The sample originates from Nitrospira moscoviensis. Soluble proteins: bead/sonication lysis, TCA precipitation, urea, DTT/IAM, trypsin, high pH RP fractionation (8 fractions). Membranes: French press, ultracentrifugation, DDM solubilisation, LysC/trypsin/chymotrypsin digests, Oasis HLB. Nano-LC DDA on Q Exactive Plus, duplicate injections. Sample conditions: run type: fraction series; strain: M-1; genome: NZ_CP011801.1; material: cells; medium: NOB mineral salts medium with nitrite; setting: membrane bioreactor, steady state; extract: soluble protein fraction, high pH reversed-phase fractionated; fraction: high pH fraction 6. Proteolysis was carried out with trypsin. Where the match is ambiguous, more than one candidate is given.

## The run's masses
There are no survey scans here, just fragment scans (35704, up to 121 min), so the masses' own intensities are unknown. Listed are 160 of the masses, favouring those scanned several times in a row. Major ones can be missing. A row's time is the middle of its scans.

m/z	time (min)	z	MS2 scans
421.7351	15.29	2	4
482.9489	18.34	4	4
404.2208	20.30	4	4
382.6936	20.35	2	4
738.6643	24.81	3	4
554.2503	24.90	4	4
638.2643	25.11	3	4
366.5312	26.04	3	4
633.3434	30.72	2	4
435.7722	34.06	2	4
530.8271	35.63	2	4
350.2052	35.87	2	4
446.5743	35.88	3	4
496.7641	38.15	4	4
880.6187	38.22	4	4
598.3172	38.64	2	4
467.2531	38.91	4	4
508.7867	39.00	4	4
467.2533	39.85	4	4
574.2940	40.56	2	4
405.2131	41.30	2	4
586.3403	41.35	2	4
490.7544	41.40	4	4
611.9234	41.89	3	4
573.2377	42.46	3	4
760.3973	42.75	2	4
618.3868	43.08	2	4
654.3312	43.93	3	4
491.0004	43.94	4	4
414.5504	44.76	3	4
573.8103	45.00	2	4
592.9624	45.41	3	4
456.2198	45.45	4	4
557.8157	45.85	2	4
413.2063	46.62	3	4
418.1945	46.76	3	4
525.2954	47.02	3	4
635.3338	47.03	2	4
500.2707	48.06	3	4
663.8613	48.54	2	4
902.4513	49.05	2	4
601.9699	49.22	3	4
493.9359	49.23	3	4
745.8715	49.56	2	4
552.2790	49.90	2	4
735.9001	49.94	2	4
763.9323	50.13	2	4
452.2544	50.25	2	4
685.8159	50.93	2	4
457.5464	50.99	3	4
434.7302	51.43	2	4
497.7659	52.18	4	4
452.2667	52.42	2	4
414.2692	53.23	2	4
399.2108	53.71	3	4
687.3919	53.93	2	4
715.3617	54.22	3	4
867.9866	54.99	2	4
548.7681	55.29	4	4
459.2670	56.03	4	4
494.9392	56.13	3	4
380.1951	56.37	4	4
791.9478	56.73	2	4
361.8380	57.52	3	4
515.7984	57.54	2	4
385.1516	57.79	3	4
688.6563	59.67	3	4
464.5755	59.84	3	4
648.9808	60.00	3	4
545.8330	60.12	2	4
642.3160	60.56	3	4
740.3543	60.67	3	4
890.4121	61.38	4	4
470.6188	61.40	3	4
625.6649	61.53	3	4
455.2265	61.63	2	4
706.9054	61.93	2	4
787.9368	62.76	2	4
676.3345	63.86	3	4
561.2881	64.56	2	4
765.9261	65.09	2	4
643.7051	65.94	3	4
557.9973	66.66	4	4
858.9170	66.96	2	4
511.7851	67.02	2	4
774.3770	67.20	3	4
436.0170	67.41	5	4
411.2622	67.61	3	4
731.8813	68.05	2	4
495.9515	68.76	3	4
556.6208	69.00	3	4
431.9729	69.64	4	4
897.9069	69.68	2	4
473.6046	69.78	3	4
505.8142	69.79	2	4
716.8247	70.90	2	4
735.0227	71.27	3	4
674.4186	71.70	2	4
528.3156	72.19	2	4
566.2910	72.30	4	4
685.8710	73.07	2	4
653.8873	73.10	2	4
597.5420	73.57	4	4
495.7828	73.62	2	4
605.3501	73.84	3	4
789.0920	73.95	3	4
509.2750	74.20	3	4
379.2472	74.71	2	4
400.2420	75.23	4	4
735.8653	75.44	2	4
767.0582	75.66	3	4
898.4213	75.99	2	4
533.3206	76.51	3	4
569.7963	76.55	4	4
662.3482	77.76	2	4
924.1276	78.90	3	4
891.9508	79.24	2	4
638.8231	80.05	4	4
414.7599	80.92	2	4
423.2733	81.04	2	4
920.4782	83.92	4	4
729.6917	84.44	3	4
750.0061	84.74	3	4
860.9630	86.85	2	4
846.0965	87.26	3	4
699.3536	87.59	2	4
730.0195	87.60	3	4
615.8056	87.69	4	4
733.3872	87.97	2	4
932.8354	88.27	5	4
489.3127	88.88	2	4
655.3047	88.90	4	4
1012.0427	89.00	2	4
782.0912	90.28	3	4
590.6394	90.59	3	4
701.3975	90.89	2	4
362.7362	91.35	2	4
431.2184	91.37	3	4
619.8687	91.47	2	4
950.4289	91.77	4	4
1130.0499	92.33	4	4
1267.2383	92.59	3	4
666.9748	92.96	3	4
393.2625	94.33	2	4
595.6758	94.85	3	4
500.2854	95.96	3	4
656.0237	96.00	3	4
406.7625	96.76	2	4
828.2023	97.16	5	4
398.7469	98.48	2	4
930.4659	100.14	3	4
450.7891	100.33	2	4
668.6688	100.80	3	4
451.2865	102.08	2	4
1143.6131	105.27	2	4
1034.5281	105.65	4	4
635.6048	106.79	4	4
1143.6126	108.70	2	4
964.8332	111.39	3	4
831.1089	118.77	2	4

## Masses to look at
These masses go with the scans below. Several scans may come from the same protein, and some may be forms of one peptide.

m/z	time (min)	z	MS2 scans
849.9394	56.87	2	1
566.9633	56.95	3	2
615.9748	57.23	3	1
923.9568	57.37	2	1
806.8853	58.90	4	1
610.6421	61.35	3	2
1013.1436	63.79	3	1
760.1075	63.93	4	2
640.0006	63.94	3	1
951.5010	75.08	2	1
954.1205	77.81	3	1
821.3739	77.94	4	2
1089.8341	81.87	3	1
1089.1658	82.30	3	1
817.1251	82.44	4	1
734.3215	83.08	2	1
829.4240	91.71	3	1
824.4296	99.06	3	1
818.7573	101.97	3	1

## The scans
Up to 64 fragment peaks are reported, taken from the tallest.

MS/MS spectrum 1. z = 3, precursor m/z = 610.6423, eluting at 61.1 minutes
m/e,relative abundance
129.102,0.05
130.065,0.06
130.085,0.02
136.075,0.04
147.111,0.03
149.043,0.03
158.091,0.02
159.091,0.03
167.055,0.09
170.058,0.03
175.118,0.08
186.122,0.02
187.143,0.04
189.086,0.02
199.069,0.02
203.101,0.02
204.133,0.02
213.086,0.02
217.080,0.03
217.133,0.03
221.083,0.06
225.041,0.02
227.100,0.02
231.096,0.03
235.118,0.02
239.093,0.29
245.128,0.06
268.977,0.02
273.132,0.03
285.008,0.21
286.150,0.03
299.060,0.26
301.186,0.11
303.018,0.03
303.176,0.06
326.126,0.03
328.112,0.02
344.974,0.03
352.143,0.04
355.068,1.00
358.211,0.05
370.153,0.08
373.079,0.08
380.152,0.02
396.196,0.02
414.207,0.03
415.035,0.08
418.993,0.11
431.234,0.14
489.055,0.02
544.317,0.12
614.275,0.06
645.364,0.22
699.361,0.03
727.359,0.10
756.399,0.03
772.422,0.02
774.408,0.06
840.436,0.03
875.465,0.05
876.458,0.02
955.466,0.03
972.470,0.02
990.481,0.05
Top hit: MTHPFLIDTETLQQR (99%)
Peak annotations:
158.091,y1-NH3
175.118,y1
286.150,y2-NH3
303.176,y2
352.143,b3-H2O
358.211,int. PFL
370.153,b3
414.207,y3-NH3
431.234,y3
544.317,y4
614.275,b5
645.364,y5
699.361,a6
727.359,b6
756.399,y6-H2O
774.408,y6
840.436,b7
955.466,b8
972.470,y8-H2O
990.481,y8

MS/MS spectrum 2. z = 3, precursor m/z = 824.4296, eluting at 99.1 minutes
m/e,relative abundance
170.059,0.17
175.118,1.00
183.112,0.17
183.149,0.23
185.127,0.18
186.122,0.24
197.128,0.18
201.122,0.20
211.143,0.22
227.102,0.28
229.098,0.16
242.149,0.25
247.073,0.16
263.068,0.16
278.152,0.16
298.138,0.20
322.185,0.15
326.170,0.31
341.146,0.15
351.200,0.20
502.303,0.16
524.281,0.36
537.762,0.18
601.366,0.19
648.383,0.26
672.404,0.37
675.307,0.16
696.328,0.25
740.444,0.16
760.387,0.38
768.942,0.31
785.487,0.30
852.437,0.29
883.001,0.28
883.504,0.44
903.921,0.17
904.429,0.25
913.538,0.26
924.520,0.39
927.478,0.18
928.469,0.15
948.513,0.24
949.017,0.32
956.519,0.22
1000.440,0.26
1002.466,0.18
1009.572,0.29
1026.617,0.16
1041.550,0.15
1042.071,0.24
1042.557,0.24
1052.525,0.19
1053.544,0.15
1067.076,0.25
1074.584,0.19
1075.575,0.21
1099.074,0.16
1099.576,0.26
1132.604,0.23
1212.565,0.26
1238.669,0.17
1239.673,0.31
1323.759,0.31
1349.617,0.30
Top hit: AAMDGLM[Oxidation]DLGRPAEIQLAVLVDR selected as M+1 (90%); alternatively AAM[Oxidation]DGLMDLGRPAEIQLAVLVDR selected as M+1 (5%)
Peak annotations (first sequence):
175.118,y1
298.138,int. PAE
502.303,y4
601.366,y5
672.404,y6
740.444,y13(2+)
768.942,y14(2+)
785.487,y7
883.001,y16(2+)
883.504,y16(2+) 13C
913.538,y8
924.520,y17-CH4SO(2+)
956.519,y17(2+)
1026.617,y9
1041.550,b20(2+)
1099.074,y20(2+)
1099.576,y20(2+) 13C
1323.759,y12

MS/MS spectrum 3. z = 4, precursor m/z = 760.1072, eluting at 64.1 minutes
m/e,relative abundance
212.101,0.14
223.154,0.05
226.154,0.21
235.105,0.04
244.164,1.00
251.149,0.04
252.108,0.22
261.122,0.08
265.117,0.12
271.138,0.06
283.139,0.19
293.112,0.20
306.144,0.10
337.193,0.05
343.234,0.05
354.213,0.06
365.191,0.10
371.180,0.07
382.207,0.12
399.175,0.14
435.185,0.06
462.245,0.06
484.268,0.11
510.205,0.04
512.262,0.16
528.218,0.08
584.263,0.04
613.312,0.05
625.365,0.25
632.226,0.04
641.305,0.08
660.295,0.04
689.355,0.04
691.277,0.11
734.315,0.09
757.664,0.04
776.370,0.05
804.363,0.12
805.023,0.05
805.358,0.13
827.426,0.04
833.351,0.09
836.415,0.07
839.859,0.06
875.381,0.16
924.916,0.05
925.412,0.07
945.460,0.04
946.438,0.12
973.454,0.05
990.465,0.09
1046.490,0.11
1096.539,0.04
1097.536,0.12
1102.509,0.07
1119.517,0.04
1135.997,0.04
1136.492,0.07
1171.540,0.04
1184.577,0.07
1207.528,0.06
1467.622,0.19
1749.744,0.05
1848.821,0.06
Top hit: AAYEFGGHIPGAVHSTWHEYSDPNAVPK (90%)
Peak annotations:
226.154,y2-H2O
244.164,y2
252.108,int. GGH
283.139,int. PNA
306.144,b3
343.234,y3
365.191,int. GGHI
382.207,int. PNAV
399.175,int. FGGH
435.185,b4
462.245,int. PGAVH
625.365,y6
805.023,b22(3+)
805.358,a8
827.426,y8
833.351,b8
875.381,b24(3+)
925.412,y16-NH3(2+)
946.438,b9
973.454,y9-NH3
1046.490,y19(2+)
1102.509,y10-NH3
1119.517,y10
1171.540,b12

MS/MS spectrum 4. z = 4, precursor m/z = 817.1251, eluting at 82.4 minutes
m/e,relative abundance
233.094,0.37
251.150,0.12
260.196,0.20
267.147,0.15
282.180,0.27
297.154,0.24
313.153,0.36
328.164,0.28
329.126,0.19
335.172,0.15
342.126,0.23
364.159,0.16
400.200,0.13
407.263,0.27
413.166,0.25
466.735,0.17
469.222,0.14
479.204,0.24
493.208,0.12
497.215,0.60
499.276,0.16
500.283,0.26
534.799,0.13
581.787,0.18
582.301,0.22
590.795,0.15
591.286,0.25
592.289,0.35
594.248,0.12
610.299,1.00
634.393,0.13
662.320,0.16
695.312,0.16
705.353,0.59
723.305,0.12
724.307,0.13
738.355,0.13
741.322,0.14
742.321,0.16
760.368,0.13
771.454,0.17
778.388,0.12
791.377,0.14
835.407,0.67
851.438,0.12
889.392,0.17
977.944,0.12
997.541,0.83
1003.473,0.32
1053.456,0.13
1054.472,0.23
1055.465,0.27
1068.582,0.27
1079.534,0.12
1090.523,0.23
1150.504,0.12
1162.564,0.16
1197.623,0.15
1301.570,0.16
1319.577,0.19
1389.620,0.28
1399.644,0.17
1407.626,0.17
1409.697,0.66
Top hit: EMVHIPAGPFTMGSNDGDPDEAPEHQVFLK (99%)
Peak annotations:
233.094,a2
251.150,int. HI
260.196,y2
282.180,int. IPA
342.126,int. PDE
364.159,int. PEH
407.263,y3
413.166,int. PDEA
466.735,b9(2+)
469.222,a4
479.204,b4-H2O
497.215,b4
499.276,y8(2+)
534.799,y9(2+)
581.787,b11-H2O(2+)
582.301,a5
590.795,b11(2+)
591.286,int. PEHQV
592.289,b5-H2O
610.299,b5
634.393,y5
705.353,y12(2+)
738.355,int. PEHQVF
760.368,b7-H2O
771.454,y6
778.388,b7
791.377,y14(2+)
835.407,b8
977.944,y18(2+)
997.541,y8
1068.582,y9
1079.534,b10
1162.564,b11-H2O
1197.623,y10
1319.577,y25-H2O(2+)
1409.697,y12

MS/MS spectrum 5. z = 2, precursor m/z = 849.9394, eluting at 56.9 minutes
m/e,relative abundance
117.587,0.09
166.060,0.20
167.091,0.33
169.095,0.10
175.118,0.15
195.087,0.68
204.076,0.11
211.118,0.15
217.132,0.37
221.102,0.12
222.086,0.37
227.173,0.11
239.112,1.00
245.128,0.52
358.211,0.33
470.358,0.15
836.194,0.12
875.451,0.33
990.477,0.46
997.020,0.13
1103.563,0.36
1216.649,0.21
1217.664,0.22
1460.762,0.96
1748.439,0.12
Relative to scan 1, this peptide measures about 131.04 Da lighter. The peaks in common include that scan's y1 and y8. Moved by the same mass: scan 1's b3 to 239.112 (b2 here).
Top hit: THPFLIDTETLQQR (90%)
Peak annotations:
175.118,y1
211.118,a2
217.132,int. PF-CO
221.102,b2-H2O
227.173,int. LI
239.112,b2
245.128,int. PF
358.211,int. PFL
875.451,y7
990.477,y8
1103.563,y9
1216.649,y10
1460.762,y12

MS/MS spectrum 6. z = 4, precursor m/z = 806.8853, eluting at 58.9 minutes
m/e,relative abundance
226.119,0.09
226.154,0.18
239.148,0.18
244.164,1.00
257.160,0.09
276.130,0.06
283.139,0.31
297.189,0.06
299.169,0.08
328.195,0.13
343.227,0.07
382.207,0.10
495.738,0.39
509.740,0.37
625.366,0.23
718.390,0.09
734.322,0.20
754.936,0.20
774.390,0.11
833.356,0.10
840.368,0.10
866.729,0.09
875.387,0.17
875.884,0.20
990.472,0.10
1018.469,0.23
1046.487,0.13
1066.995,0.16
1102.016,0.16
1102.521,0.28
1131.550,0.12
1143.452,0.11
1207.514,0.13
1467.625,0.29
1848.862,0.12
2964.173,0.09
Top hit: GKAAYEFGGHIPGAVHSTWHEYSDPNAVPK selected as M+2 (60%)
Peak annotations:
226.119,int. PGA
226.154,y2-H2O
239.148,b3-H2O
244.164,y2
257.160,b3
283.139,int. PNA
328.195,b4
382.207,int. PNAV
509.740,b10(2+)
625.366,y6
866.729,b24(3+)
875.387,y15-H2O(2+)
875.884,y15-NH3(2+)
990.472,y9
1018.469,b10
1046.487,y19(2+)
1131.550,b11
1848.862,y16-H2O

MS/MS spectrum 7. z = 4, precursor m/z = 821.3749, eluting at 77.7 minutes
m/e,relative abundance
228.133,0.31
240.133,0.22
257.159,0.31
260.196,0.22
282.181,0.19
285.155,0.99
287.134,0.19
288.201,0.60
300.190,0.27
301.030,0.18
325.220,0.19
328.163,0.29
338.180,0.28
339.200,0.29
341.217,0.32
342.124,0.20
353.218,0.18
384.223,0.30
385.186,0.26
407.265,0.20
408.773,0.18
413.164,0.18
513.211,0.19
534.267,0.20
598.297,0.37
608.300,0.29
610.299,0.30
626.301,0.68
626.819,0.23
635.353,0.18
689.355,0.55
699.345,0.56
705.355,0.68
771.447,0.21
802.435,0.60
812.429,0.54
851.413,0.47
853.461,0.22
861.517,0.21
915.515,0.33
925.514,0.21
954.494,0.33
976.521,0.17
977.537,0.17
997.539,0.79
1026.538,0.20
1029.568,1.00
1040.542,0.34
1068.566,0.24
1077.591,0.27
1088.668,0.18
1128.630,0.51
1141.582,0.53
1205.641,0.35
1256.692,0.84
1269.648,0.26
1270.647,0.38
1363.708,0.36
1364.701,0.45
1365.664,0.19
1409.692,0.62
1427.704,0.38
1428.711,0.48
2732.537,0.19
Top hit: EM[Oxidation]VHIPAGPFTMGSNDGDPDEAPEHQVFLK selected as M+1 (85%)
Peak annotations:
260.196,y2
407.265,y3
513.211,b4
598.297,a5
626.301,b5
705.355,y12(2+)
771.447,y6
851.413,b8
997.539,y8
1068.566,y9
1409.692,y12

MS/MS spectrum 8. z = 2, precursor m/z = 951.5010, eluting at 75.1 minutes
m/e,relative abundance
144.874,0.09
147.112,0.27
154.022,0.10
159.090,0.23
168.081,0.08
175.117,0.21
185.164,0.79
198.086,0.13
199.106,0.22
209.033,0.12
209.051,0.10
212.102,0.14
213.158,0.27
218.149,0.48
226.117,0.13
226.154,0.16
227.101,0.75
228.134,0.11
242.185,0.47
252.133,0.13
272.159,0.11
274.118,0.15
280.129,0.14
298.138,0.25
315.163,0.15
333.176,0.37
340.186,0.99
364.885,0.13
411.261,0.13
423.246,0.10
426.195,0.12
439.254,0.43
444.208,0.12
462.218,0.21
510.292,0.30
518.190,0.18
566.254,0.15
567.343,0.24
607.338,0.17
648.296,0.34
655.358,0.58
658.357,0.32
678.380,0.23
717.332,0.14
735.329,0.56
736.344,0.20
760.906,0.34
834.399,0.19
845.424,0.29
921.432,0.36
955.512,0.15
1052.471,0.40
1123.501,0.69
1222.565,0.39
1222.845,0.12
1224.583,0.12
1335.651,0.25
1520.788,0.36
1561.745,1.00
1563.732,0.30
Top hit: VLKPELVAMSVSWEDAK (99%)
Peak annotations:
147.112,y1
159.090,immonium W
185.164,a2
199.106,int. PE-CO
213.158,b2
218.149,y2
226.154,int. KP
227.101,int. PE
242.185,int. LK
274.118,int. SW
315.163,y3-H2O
333.176,y3
340.186,int. PEL
439.254,int. PELV
444.208,y4-H2O
462.218,y4
510.292,int. PELVA
567.343,b5
648.296,y5
735.329,y6
834.399,y7
845.424,y15(2+)
921.432,y8
1052.471,y9
1123.501,y10
1222.565,y11
1335.651,y12
1561.745,y14

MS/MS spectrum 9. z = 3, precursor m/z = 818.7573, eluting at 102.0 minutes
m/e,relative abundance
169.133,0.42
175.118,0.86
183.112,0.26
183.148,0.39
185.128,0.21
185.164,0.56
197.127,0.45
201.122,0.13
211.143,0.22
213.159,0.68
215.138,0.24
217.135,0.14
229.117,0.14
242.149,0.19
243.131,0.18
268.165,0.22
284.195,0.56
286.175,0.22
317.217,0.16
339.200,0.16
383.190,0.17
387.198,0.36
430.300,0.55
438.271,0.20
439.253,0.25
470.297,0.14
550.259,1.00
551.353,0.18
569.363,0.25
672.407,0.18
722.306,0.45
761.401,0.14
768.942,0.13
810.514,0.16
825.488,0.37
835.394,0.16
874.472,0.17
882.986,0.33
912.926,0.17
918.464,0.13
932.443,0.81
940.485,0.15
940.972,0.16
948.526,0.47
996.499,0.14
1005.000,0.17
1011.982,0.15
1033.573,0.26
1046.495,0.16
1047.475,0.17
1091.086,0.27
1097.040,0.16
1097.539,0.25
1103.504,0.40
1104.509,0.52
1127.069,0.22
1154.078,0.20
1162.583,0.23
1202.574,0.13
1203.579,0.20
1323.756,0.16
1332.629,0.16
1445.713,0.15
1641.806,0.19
Top hit: AAMDGLMDLGRPAEIQLAVLVDR (90%)
Peak annotations:
175.118,y1
672.407,y6
768.942,y14(2+)
825.488,y15(2+)
835.394,b16(2+)
874.472,y16-NH3(2+)
882.986,y16(2+)
918.464,b18-H2O(2+)
948.526,y17(2+)
1033.573,y19(2+)
1091.086,y20(2+)
1323.756,y12

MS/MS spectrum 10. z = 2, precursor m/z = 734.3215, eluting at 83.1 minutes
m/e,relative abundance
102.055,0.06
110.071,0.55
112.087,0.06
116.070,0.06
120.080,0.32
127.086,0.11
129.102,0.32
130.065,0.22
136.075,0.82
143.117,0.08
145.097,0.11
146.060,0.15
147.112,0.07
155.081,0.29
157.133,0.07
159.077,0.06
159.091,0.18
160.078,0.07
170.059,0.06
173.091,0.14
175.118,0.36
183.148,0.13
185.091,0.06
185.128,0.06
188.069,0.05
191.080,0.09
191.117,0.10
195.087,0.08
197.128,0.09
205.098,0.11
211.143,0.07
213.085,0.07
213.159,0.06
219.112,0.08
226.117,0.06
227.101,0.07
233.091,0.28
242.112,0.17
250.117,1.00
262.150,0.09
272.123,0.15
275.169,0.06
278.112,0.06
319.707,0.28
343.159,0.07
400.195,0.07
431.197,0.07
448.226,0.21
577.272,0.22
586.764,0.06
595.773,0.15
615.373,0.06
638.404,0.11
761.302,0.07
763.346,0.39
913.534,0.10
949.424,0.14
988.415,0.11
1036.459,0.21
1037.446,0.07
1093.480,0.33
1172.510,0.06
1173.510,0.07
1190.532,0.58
Top hit: NYPGSWWEWSR (99%)
Peak annotations:
102.055,immonium E
112.087,immonium R-NH3
127.086,int. PG-CO
136.075,immonium Y
155.081,int. PG
159.091,immonium W
175.118,y1
242.112,int. PGS
250.117,a2
262.150,y2
278.112,b2
431.197,y3-NH3
448.226,y3
577.272,y4
586.764,y9-H2O(2+)
595.773,y9(2+)
763.346,y5
949.424,y6
1036.459,y7
1093.480,y8
1173.510,y9-NH3
1190.532,y9

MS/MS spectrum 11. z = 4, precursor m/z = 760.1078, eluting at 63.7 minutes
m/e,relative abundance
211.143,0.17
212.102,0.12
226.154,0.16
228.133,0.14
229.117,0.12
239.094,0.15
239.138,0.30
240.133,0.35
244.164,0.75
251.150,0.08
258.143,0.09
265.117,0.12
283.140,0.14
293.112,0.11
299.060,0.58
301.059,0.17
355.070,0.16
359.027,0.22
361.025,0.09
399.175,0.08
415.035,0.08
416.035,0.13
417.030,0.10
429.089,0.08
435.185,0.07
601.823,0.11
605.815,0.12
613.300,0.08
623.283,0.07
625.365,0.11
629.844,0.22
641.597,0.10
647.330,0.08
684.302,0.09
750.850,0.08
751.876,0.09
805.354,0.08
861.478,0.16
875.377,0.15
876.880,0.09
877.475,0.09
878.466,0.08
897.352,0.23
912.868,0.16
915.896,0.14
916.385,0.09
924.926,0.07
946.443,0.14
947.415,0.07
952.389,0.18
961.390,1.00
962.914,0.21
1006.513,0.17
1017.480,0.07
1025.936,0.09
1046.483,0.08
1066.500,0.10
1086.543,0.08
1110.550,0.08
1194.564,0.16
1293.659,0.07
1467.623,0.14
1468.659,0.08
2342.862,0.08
Same precursor as scan 3 and at about the same time. Recurring here: scan 3's b4, b9, b24(3+), y2, y6 and y19(2+).
Top hit: AAYEFGGHIPGAVHSTWHEYSDPNAVPK (60%)
Peak annotations:
226.154,y2-H2O
244.164,y2
435.185,b4
625.365,y6
875.377,b24(3+)
924.926,y16-H2O(2+)
946.443,b9
1046.483,y19(2+)

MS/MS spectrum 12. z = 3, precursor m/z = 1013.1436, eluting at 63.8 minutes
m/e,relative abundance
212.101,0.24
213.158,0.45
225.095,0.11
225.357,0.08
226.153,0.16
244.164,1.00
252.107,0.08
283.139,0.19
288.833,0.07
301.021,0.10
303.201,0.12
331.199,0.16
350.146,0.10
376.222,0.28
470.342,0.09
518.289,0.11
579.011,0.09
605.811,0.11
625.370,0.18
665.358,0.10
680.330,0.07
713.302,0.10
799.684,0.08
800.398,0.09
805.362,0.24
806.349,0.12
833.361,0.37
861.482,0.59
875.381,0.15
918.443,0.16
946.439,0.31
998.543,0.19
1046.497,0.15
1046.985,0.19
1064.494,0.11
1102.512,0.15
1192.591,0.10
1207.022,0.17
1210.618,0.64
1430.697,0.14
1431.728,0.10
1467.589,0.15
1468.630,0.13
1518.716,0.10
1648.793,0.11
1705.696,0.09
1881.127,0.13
Same neutral mass as scan 3, at another charge and at about the same time. Recurring here: that scan's b8, b9, y2, y6 and y19(2+).
Top hit: AAYEFGGHIPGAVHSTWHEYSDPNAVPK (60%)
Peak annotations:
226.153,y2-H2O
244.164,y2
252.107,int. GGH
283.139,int. PNA
625.370,y6
805.362,a8
833.361,b8
918.443,a9
946.439,b9
1046.497,y19(2+)
1102.512,y10-NH3
1207.022,b22(2+)

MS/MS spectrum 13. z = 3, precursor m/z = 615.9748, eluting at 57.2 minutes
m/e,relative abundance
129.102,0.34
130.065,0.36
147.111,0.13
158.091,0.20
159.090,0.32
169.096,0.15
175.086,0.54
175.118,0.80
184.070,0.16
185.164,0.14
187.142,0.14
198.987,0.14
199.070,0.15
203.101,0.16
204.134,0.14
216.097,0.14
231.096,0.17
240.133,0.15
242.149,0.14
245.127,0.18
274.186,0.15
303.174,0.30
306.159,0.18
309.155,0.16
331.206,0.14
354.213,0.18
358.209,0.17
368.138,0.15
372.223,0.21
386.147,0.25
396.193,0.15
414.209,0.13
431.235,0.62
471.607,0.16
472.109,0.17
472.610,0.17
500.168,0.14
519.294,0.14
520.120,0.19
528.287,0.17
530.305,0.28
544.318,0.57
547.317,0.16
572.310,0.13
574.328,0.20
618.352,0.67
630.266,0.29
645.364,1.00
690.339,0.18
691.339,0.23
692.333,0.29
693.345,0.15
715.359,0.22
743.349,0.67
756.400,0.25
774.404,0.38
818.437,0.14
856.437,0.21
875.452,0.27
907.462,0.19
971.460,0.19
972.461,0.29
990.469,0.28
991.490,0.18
Against scan 1, this peptide measures about 16.00 Da heavier. Recurring here: that scan's y1, y2, y3, y4, y5 and y6. Shifted by that mass: that scan's b3 to 386.147, b5 to 630.266, b6 to 743.349, b7 to 856.437, b8 to 971.460.
Top hit: M[Oxidation]THPFLIDTETLQQR (99%)
Peak annotations:
158.091,y1-NH3
175.118,y1
203.101,int. TE-CO
231.096,int. TE
242.149,int. LQ
245.127,int. PF
303.174,y2
358.209,int. PFL
368.138,b3-H2O
386.147,b3
414.209,y3-NH3
431.235,y3
544.318,y4
630.266,b5
645.364,y5
715.359,a6
743.349,b6
756.400,y6-H2O
774.404,y6
856.437,b7
875.452,y7
907.462,b8-CH4SO
971.460,b8
972.461,y8-H2O

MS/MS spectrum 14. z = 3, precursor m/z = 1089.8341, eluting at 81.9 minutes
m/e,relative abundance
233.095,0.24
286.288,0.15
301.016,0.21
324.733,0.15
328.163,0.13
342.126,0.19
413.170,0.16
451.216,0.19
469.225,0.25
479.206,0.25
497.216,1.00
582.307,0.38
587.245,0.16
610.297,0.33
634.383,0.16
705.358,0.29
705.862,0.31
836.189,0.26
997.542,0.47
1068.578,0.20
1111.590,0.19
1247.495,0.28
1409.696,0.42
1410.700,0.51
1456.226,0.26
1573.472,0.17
Top hit: EMVHIPAGPFTMGSNDGDPDEAPEHQVFLK selected as M+2 (60%)
Peak annotations:
233.095,a2
342.126,int. PDE
479.206,b4-H2O
497.216,b4
582.307,a5
610.297,b5
634.383,y5
705.358,y12(2+)
705.862,y12(2+) 13C
997.542,y8
1068.578,y9
1409.696,y12
1410.700,y12 13C

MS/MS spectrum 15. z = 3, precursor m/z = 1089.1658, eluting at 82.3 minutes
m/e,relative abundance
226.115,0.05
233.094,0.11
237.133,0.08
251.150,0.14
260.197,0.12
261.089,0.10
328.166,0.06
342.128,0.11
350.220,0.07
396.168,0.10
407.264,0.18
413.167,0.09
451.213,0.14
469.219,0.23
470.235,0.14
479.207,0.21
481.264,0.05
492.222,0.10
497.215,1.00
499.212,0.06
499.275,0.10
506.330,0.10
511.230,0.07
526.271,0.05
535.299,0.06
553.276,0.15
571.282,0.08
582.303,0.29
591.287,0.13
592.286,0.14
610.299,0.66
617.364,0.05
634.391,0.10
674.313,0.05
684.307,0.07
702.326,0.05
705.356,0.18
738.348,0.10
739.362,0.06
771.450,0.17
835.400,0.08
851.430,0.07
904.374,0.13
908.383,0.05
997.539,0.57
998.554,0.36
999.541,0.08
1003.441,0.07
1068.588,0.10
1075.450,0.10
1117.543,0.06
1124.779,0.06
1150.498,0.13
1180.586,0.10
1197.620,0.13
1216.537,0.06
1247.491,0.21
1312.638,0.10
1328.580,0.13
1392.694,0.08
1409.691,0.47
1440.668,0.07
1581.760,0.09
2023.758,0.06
The same neutral mass as scan 4, in a different charge state and at about the same time. Shared peaks include scan 4's y5, y6, y8, y8(2+), y9, y10, y12 and y12(2+).
Top hit: EMVHIPAGPFTMGSNDGDPDEAPEHQVFLK (99%)
Peak annotations:
233.094,a2
237.133,int. VH
251.150,int. HI
260.197,y2
261.089,b2
342.128,int. PDE
350.220,int. VHI
407.264,y3
413.167,int. PDEA
469.219,a4
470.235,int. PAGPF
479.207,b4-H2O
492.222,int. PEHQ
497.215,b4
499.275,y8(2+)
506.330,y4
571.282,int. PAGPFT
582.303,a5
591.287,int. PEHQV
592.286,b5-H2O
610.299,b5
617.364,y5-NH3
634.391,y5
705.356,y12(2+)
771.450,y6
835.400,b8
997.539,y8
1068.588,y9
1180.586,b11
1197.620,y10
1312.638,y11
1328.580,y25(2+)
1392.694,y12-NH3
1409.691,y12
1581.760,y14

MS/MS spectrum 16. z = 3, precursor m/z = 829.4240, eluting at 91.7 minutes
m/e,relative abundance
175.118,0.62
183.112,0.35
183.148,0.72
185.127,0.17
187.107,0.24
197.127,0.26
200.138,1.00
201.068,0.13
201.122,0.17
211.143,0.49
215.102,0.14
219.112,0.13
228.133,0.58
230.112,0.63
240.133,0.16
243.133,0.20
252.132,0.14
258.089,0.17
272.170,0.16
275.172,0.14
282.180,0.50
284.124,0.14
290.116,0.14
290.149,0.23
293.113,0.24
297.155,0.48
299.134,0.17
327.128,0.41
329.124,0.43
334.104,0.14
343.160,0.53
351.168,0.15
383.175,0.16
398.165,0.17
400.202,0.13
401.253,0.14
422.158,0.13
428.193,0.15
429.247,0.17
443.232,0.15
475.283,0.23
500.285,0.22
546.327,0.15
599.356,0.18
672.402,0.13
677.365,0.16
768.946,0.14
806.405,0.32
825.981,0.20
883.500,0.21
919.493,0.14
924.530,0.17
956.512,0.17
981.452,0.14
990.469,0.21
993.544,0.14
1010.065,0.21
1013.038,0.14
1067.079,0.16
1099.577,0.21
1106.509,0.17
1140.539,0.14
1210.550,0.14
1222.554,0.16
Relative to scan 9, this peptide measures about 32.00 Da heavier. The peaks in common include scan 9's y1, y6 and y14(2+).
Top hit: AAM[Oxidation]DGLM[Oxidation]DLGRPAEIQLAVLVDR (90%)
Peak annotations:
175.118,y1
290.116,b3
290.149,y2
398.165,b5-CH4SO
672.402,y6
768.946,y14(2+)
956.512,y17(2+)
Looks chimeric with: IAYEEMLEMASLGAK (2+, m/z 828.40): b2 185.127, y3 275.172, y5 475.283, y6 546.327, y7 677.365, y8 806.405, y9 919.493

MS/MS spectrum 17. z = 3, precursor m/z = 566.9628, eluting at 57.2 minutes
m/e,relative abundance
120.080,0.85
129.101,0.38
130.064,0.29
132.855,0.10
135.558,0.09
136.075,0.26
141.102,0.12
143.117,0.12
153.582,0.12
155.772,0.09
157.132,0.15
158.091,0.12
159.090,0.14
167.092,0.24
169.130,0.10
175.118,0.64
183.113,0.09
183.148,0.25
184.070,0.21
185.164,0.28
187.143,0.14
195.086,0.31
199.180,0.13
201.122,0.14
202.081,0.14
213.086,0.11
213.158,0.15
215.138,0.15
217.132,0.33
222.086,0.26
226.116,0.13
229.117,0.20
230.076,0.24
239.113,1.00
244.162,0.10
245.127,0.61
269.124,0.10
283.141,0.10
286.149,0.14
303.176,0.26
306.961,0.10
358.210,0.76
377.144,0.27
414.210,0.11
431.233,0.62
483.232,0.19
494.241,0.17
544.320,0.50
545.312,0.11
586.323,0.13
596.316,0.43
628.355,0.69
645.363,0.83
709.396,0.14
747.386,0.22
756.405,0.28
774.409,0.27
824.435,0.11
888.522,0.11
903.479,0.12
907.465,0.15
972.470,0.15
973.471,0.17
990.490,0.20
The same neutral mass as scan 5, at another charge and at about the same time. Recurring here: scan 5's b2, y1 and y8.
Top hit: THPFLIDTETLQQR (99%)
Peak annotations:
120.080,immonium F
158.091,y1-NH3
175.118,y1
187.143,int. TL-CO
201.122,int. ID-CO
215.138,int. TL
217.132,int. PF-CO
229.117,int. ID
239.113,b2
245.127,int. PF
286.149,y2-NH3
303.176,y2
358.210,int. PFL
414.210,y3-NH3
431.233,y3
483.232,b4
544.320,y4
586.323,int. PFLID
596.316,b5
645.363,y5
709.396,b6
756.405,y6-H2O
774.409,y6
824.435,b7
907.465,b8-H2O
972.470,y8-H2O
973.471,y8-H2O 13C
990.490,y8

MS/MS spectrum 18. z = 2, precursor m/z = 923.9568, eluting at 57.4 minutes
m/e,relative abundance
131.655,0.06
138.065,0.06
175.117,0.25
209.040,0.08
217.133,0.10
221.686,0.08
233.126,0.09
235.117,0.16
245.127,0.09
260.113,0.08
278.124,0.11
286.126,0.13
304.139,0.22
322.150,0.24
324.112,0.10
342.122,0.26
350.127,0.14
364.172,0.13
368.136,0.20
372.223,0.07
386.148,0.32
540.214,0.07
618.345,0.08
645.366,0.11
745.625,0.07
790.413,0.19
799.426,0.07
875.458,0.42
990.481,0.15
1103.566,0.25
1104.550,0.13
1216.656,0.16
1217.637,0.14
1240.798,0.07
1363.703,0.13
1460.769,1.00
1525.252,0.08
Top hit: M[Oxidation]THPFLIDTETLQQR selected as M+1 (99%)
Peak annotations:
175.117,y1
217.133,int. PF-CO
235.117,int. HP
245.127,int. PF
322.150,b3-CH4SO
368.136,b3-H2O
386.148,b3
645.366,y5
790.413,y13-H2O(2+)
799.426,y13(2+)
875.458,y7
990.481,y8
1103.566,y9
1216.656,y10
1460.769,y12

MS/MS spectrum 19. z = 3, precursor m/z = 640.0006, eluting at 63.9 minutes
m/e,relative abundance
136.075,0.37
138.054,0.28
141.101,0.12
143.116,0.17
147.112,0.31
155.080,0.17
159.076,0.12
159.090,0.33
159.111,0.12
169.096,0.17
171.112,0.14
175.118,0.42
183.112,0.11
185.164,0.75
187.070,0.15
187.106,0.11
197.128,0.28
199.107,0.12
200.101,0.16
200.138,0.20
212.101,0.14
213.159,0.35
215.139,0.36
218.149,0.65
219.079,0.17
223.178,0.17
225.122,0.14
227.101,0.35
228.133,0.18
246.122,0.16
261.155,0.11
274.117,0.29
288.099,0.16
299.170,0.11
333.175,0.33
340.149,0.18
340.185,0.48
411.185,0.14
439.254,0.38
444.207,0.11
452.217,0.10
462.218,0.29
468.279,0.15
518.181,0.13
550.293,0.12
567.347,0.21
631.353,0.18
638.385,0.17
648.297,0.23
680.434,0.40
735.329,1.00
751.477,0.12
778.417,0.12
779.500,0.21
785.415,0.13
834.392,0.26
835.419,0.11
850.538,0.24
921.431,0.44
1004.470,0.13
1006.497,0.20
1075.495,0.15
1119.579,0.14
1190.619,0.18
Against scan 8, this peptide measures about 15.99 Da heavier. Shared peaks include that scan's y1, y2, y3, y4, y5, y6, y7 and y8.
Top hit: VLKPELVAM[Oxidation]SVSWEDAK (99%)
Peak annotations:
143.116,int. VA-CO
147.112,y1
159.076,int. DA-CO
159.090,immonium W
159.111,int. SV-CO
169.096,int. SV-H2O
171.112,int. VA
185.164,a2
187.070,int. DA
187.106,int. SV
199.107,int. PE-CO
200.138,y2-H2O
213.159,b2
218.149,y2
219.079,int. AM[Oxidation]
227.101,int. PE
246.122,int. SW-CO
274.117,int. SW
333.175,y3
340.185,int. PEL
439.254,int. PELV
444.207,y4-H2O
462.218,y4
468.279,int. LKPE
567.347,b5
648.297,y5
680.434,b6
735.329,y6
779.500,b7
834.392,y7
850.538,b8
921.431,y8
1004.470,y9-CH4SO
1075.495,y10-CH4SO
Looks chimeric with: ELDAAQVALNNFSSRPGK (3+, m/z 639.66): y6 631.353, y7 778.417, y9 1006.497, y10 1119.579, y11 1190.619

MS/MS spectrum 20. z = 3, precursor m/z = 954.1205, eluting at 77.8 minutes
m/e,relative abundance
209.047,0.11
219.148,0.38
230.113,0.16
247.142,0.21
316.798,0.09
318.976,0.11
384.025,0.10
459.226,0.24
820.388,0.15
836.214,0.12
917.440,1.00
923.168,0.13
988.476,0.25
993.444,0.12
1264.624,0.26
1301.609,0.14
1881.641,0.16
Top hit: FVTGAANVDGAEDGYKYLAPPGSFEAGR selected as M+1 (60%)
Peak annotations:
219.148,a2
230.113,int. TGA
247.142,b2
459.226,y9(2+)
820.388,y8
917.440,y9
988.476,y10
1264.624,y12

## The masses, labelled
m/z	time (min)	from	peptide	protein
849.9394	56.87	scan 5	THPFLIDTETLQQR	Sulfurtransferase (A0A0K2GGM9)
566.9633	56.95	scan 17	THPFLIDTETLQQR	Sulfurtransferase (A0A0K2GGM9)
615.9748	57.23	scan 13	M[Oxidation]THPFLIDTETLQQR	Sulfurtransferase (A0A0K2GGM9)
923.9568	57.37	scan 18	M[Oxidation]THPFLIDTETLQQR selected as M+1	Sulfurtransferase (A0A0K2GGM9)
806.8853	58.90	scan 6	GKAAYEFGGHIPGAVHSTWHEYSDPNAVPK selected as M+2 (uncertain)	Sulfurtransferase (A0A0K2GGM9), if the peptide is right
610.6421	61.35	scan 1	MTHPFLIDTETLQQR	Sulfurtransferase (A0A0K2GGM9)
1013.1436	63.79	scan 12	AAYEFGGHIPGAVHSTWHEYSDPNAVPK (uncertain)	Sulfurtransferase (A0A0K2GGM9), if the peptide is right
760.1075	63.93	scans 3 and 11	AAYEFGGHIPGAVHSTWHEYSDPNAVPK	Sulfurtransferase (A0A0K2GGM9)
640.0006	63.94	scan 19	VLKPELVAM[Oxidation]SVSWEDAK	Sulfatase-modifying factor enzyme-like domain-containing protein (A0A0K2GGS3)
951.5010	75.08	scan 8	VLKPELVAMSVSWEDAK	Sulfatase-modifying factor enzyme-like domain-containing protein (A0A0K2GGS3)
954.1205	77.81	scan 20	FVTGAANVDGAEDGYKYLAPPGSFEAGR selected as M+1 (uncertain)	Sulfatase-modifying factor enzyme-like domain-containing protein (A0A0K2GGS3), if the peptide is right
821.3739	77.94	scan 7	EM[Oxidation]VHIPAGPFTMGSNDGDPDEAPEHQVFLK selected as M+1	Sulfatase-modifying factor enzyme-like domain-containing protein (A0A0K2GGS3)
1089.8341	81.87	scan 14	EMVHIPAGPFTMGSNDGDPDEAPEHQVFLK selected as M+2 (uncertain)	Sulfatase-modifying factor enzyme-like domain-containing protein (A0A0K2GGS3), if the peptide is right
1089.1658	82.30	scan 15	EMVHIPAGPFTMGSNDGDPDEAPEHQVFLK	Sulfatase-modifying factor enzyme-like domain-containing protein (A0A0K2GGS3)
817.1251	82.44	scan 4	EMVHIPAGPFTMGSNDGDPDEAPEHQVFLK	Sulfatase-modifying factor enzyme-like domain-containing protein (A0A0K2GGS3)
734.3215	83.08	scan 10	NYPGSWWEWSR	Sulfurtransferase (A0A0K2GGM9)
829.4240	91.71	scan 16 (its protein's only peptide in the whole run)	AAM[Oxidation]DGLM[Oxidation]DLGRPAEIQLAVLVDR	pyrR (rests on one peptide)
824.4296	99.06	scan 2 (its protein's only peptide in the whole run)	AAMDGLM[Oxidation]DLGRPAEIQLAVLVDR selected as M+1 (site uncertain)	pyrR (rests on one peptide)
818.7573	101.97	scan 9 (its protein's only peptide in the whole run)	AAMDGLMDLGRPAEIQLAVLVDR	pyrR (rests on one peptide)

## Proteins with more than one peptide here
- Scans 1, 3, 5, 10, 13, 17 and 18: 4 peptides of Sulfurtransferase (NITMOv2_3597, A0A0K2GGM9). These scans cover residues 1-15, 30-57 and 256-266 of its 292 residues. Scans 6, 11 and 12 may belong here too.
- Scans 4, 7, 8, 15 and 19: 2 peptides of Sulfatase-modifying factor enzyme-like domain-containing protein (NITMOv2_3647, A0A0K2GGS3). These scans cover residues 71-100 and 138-154 of its 304 residues. Scans 14 and 20 may belong here too.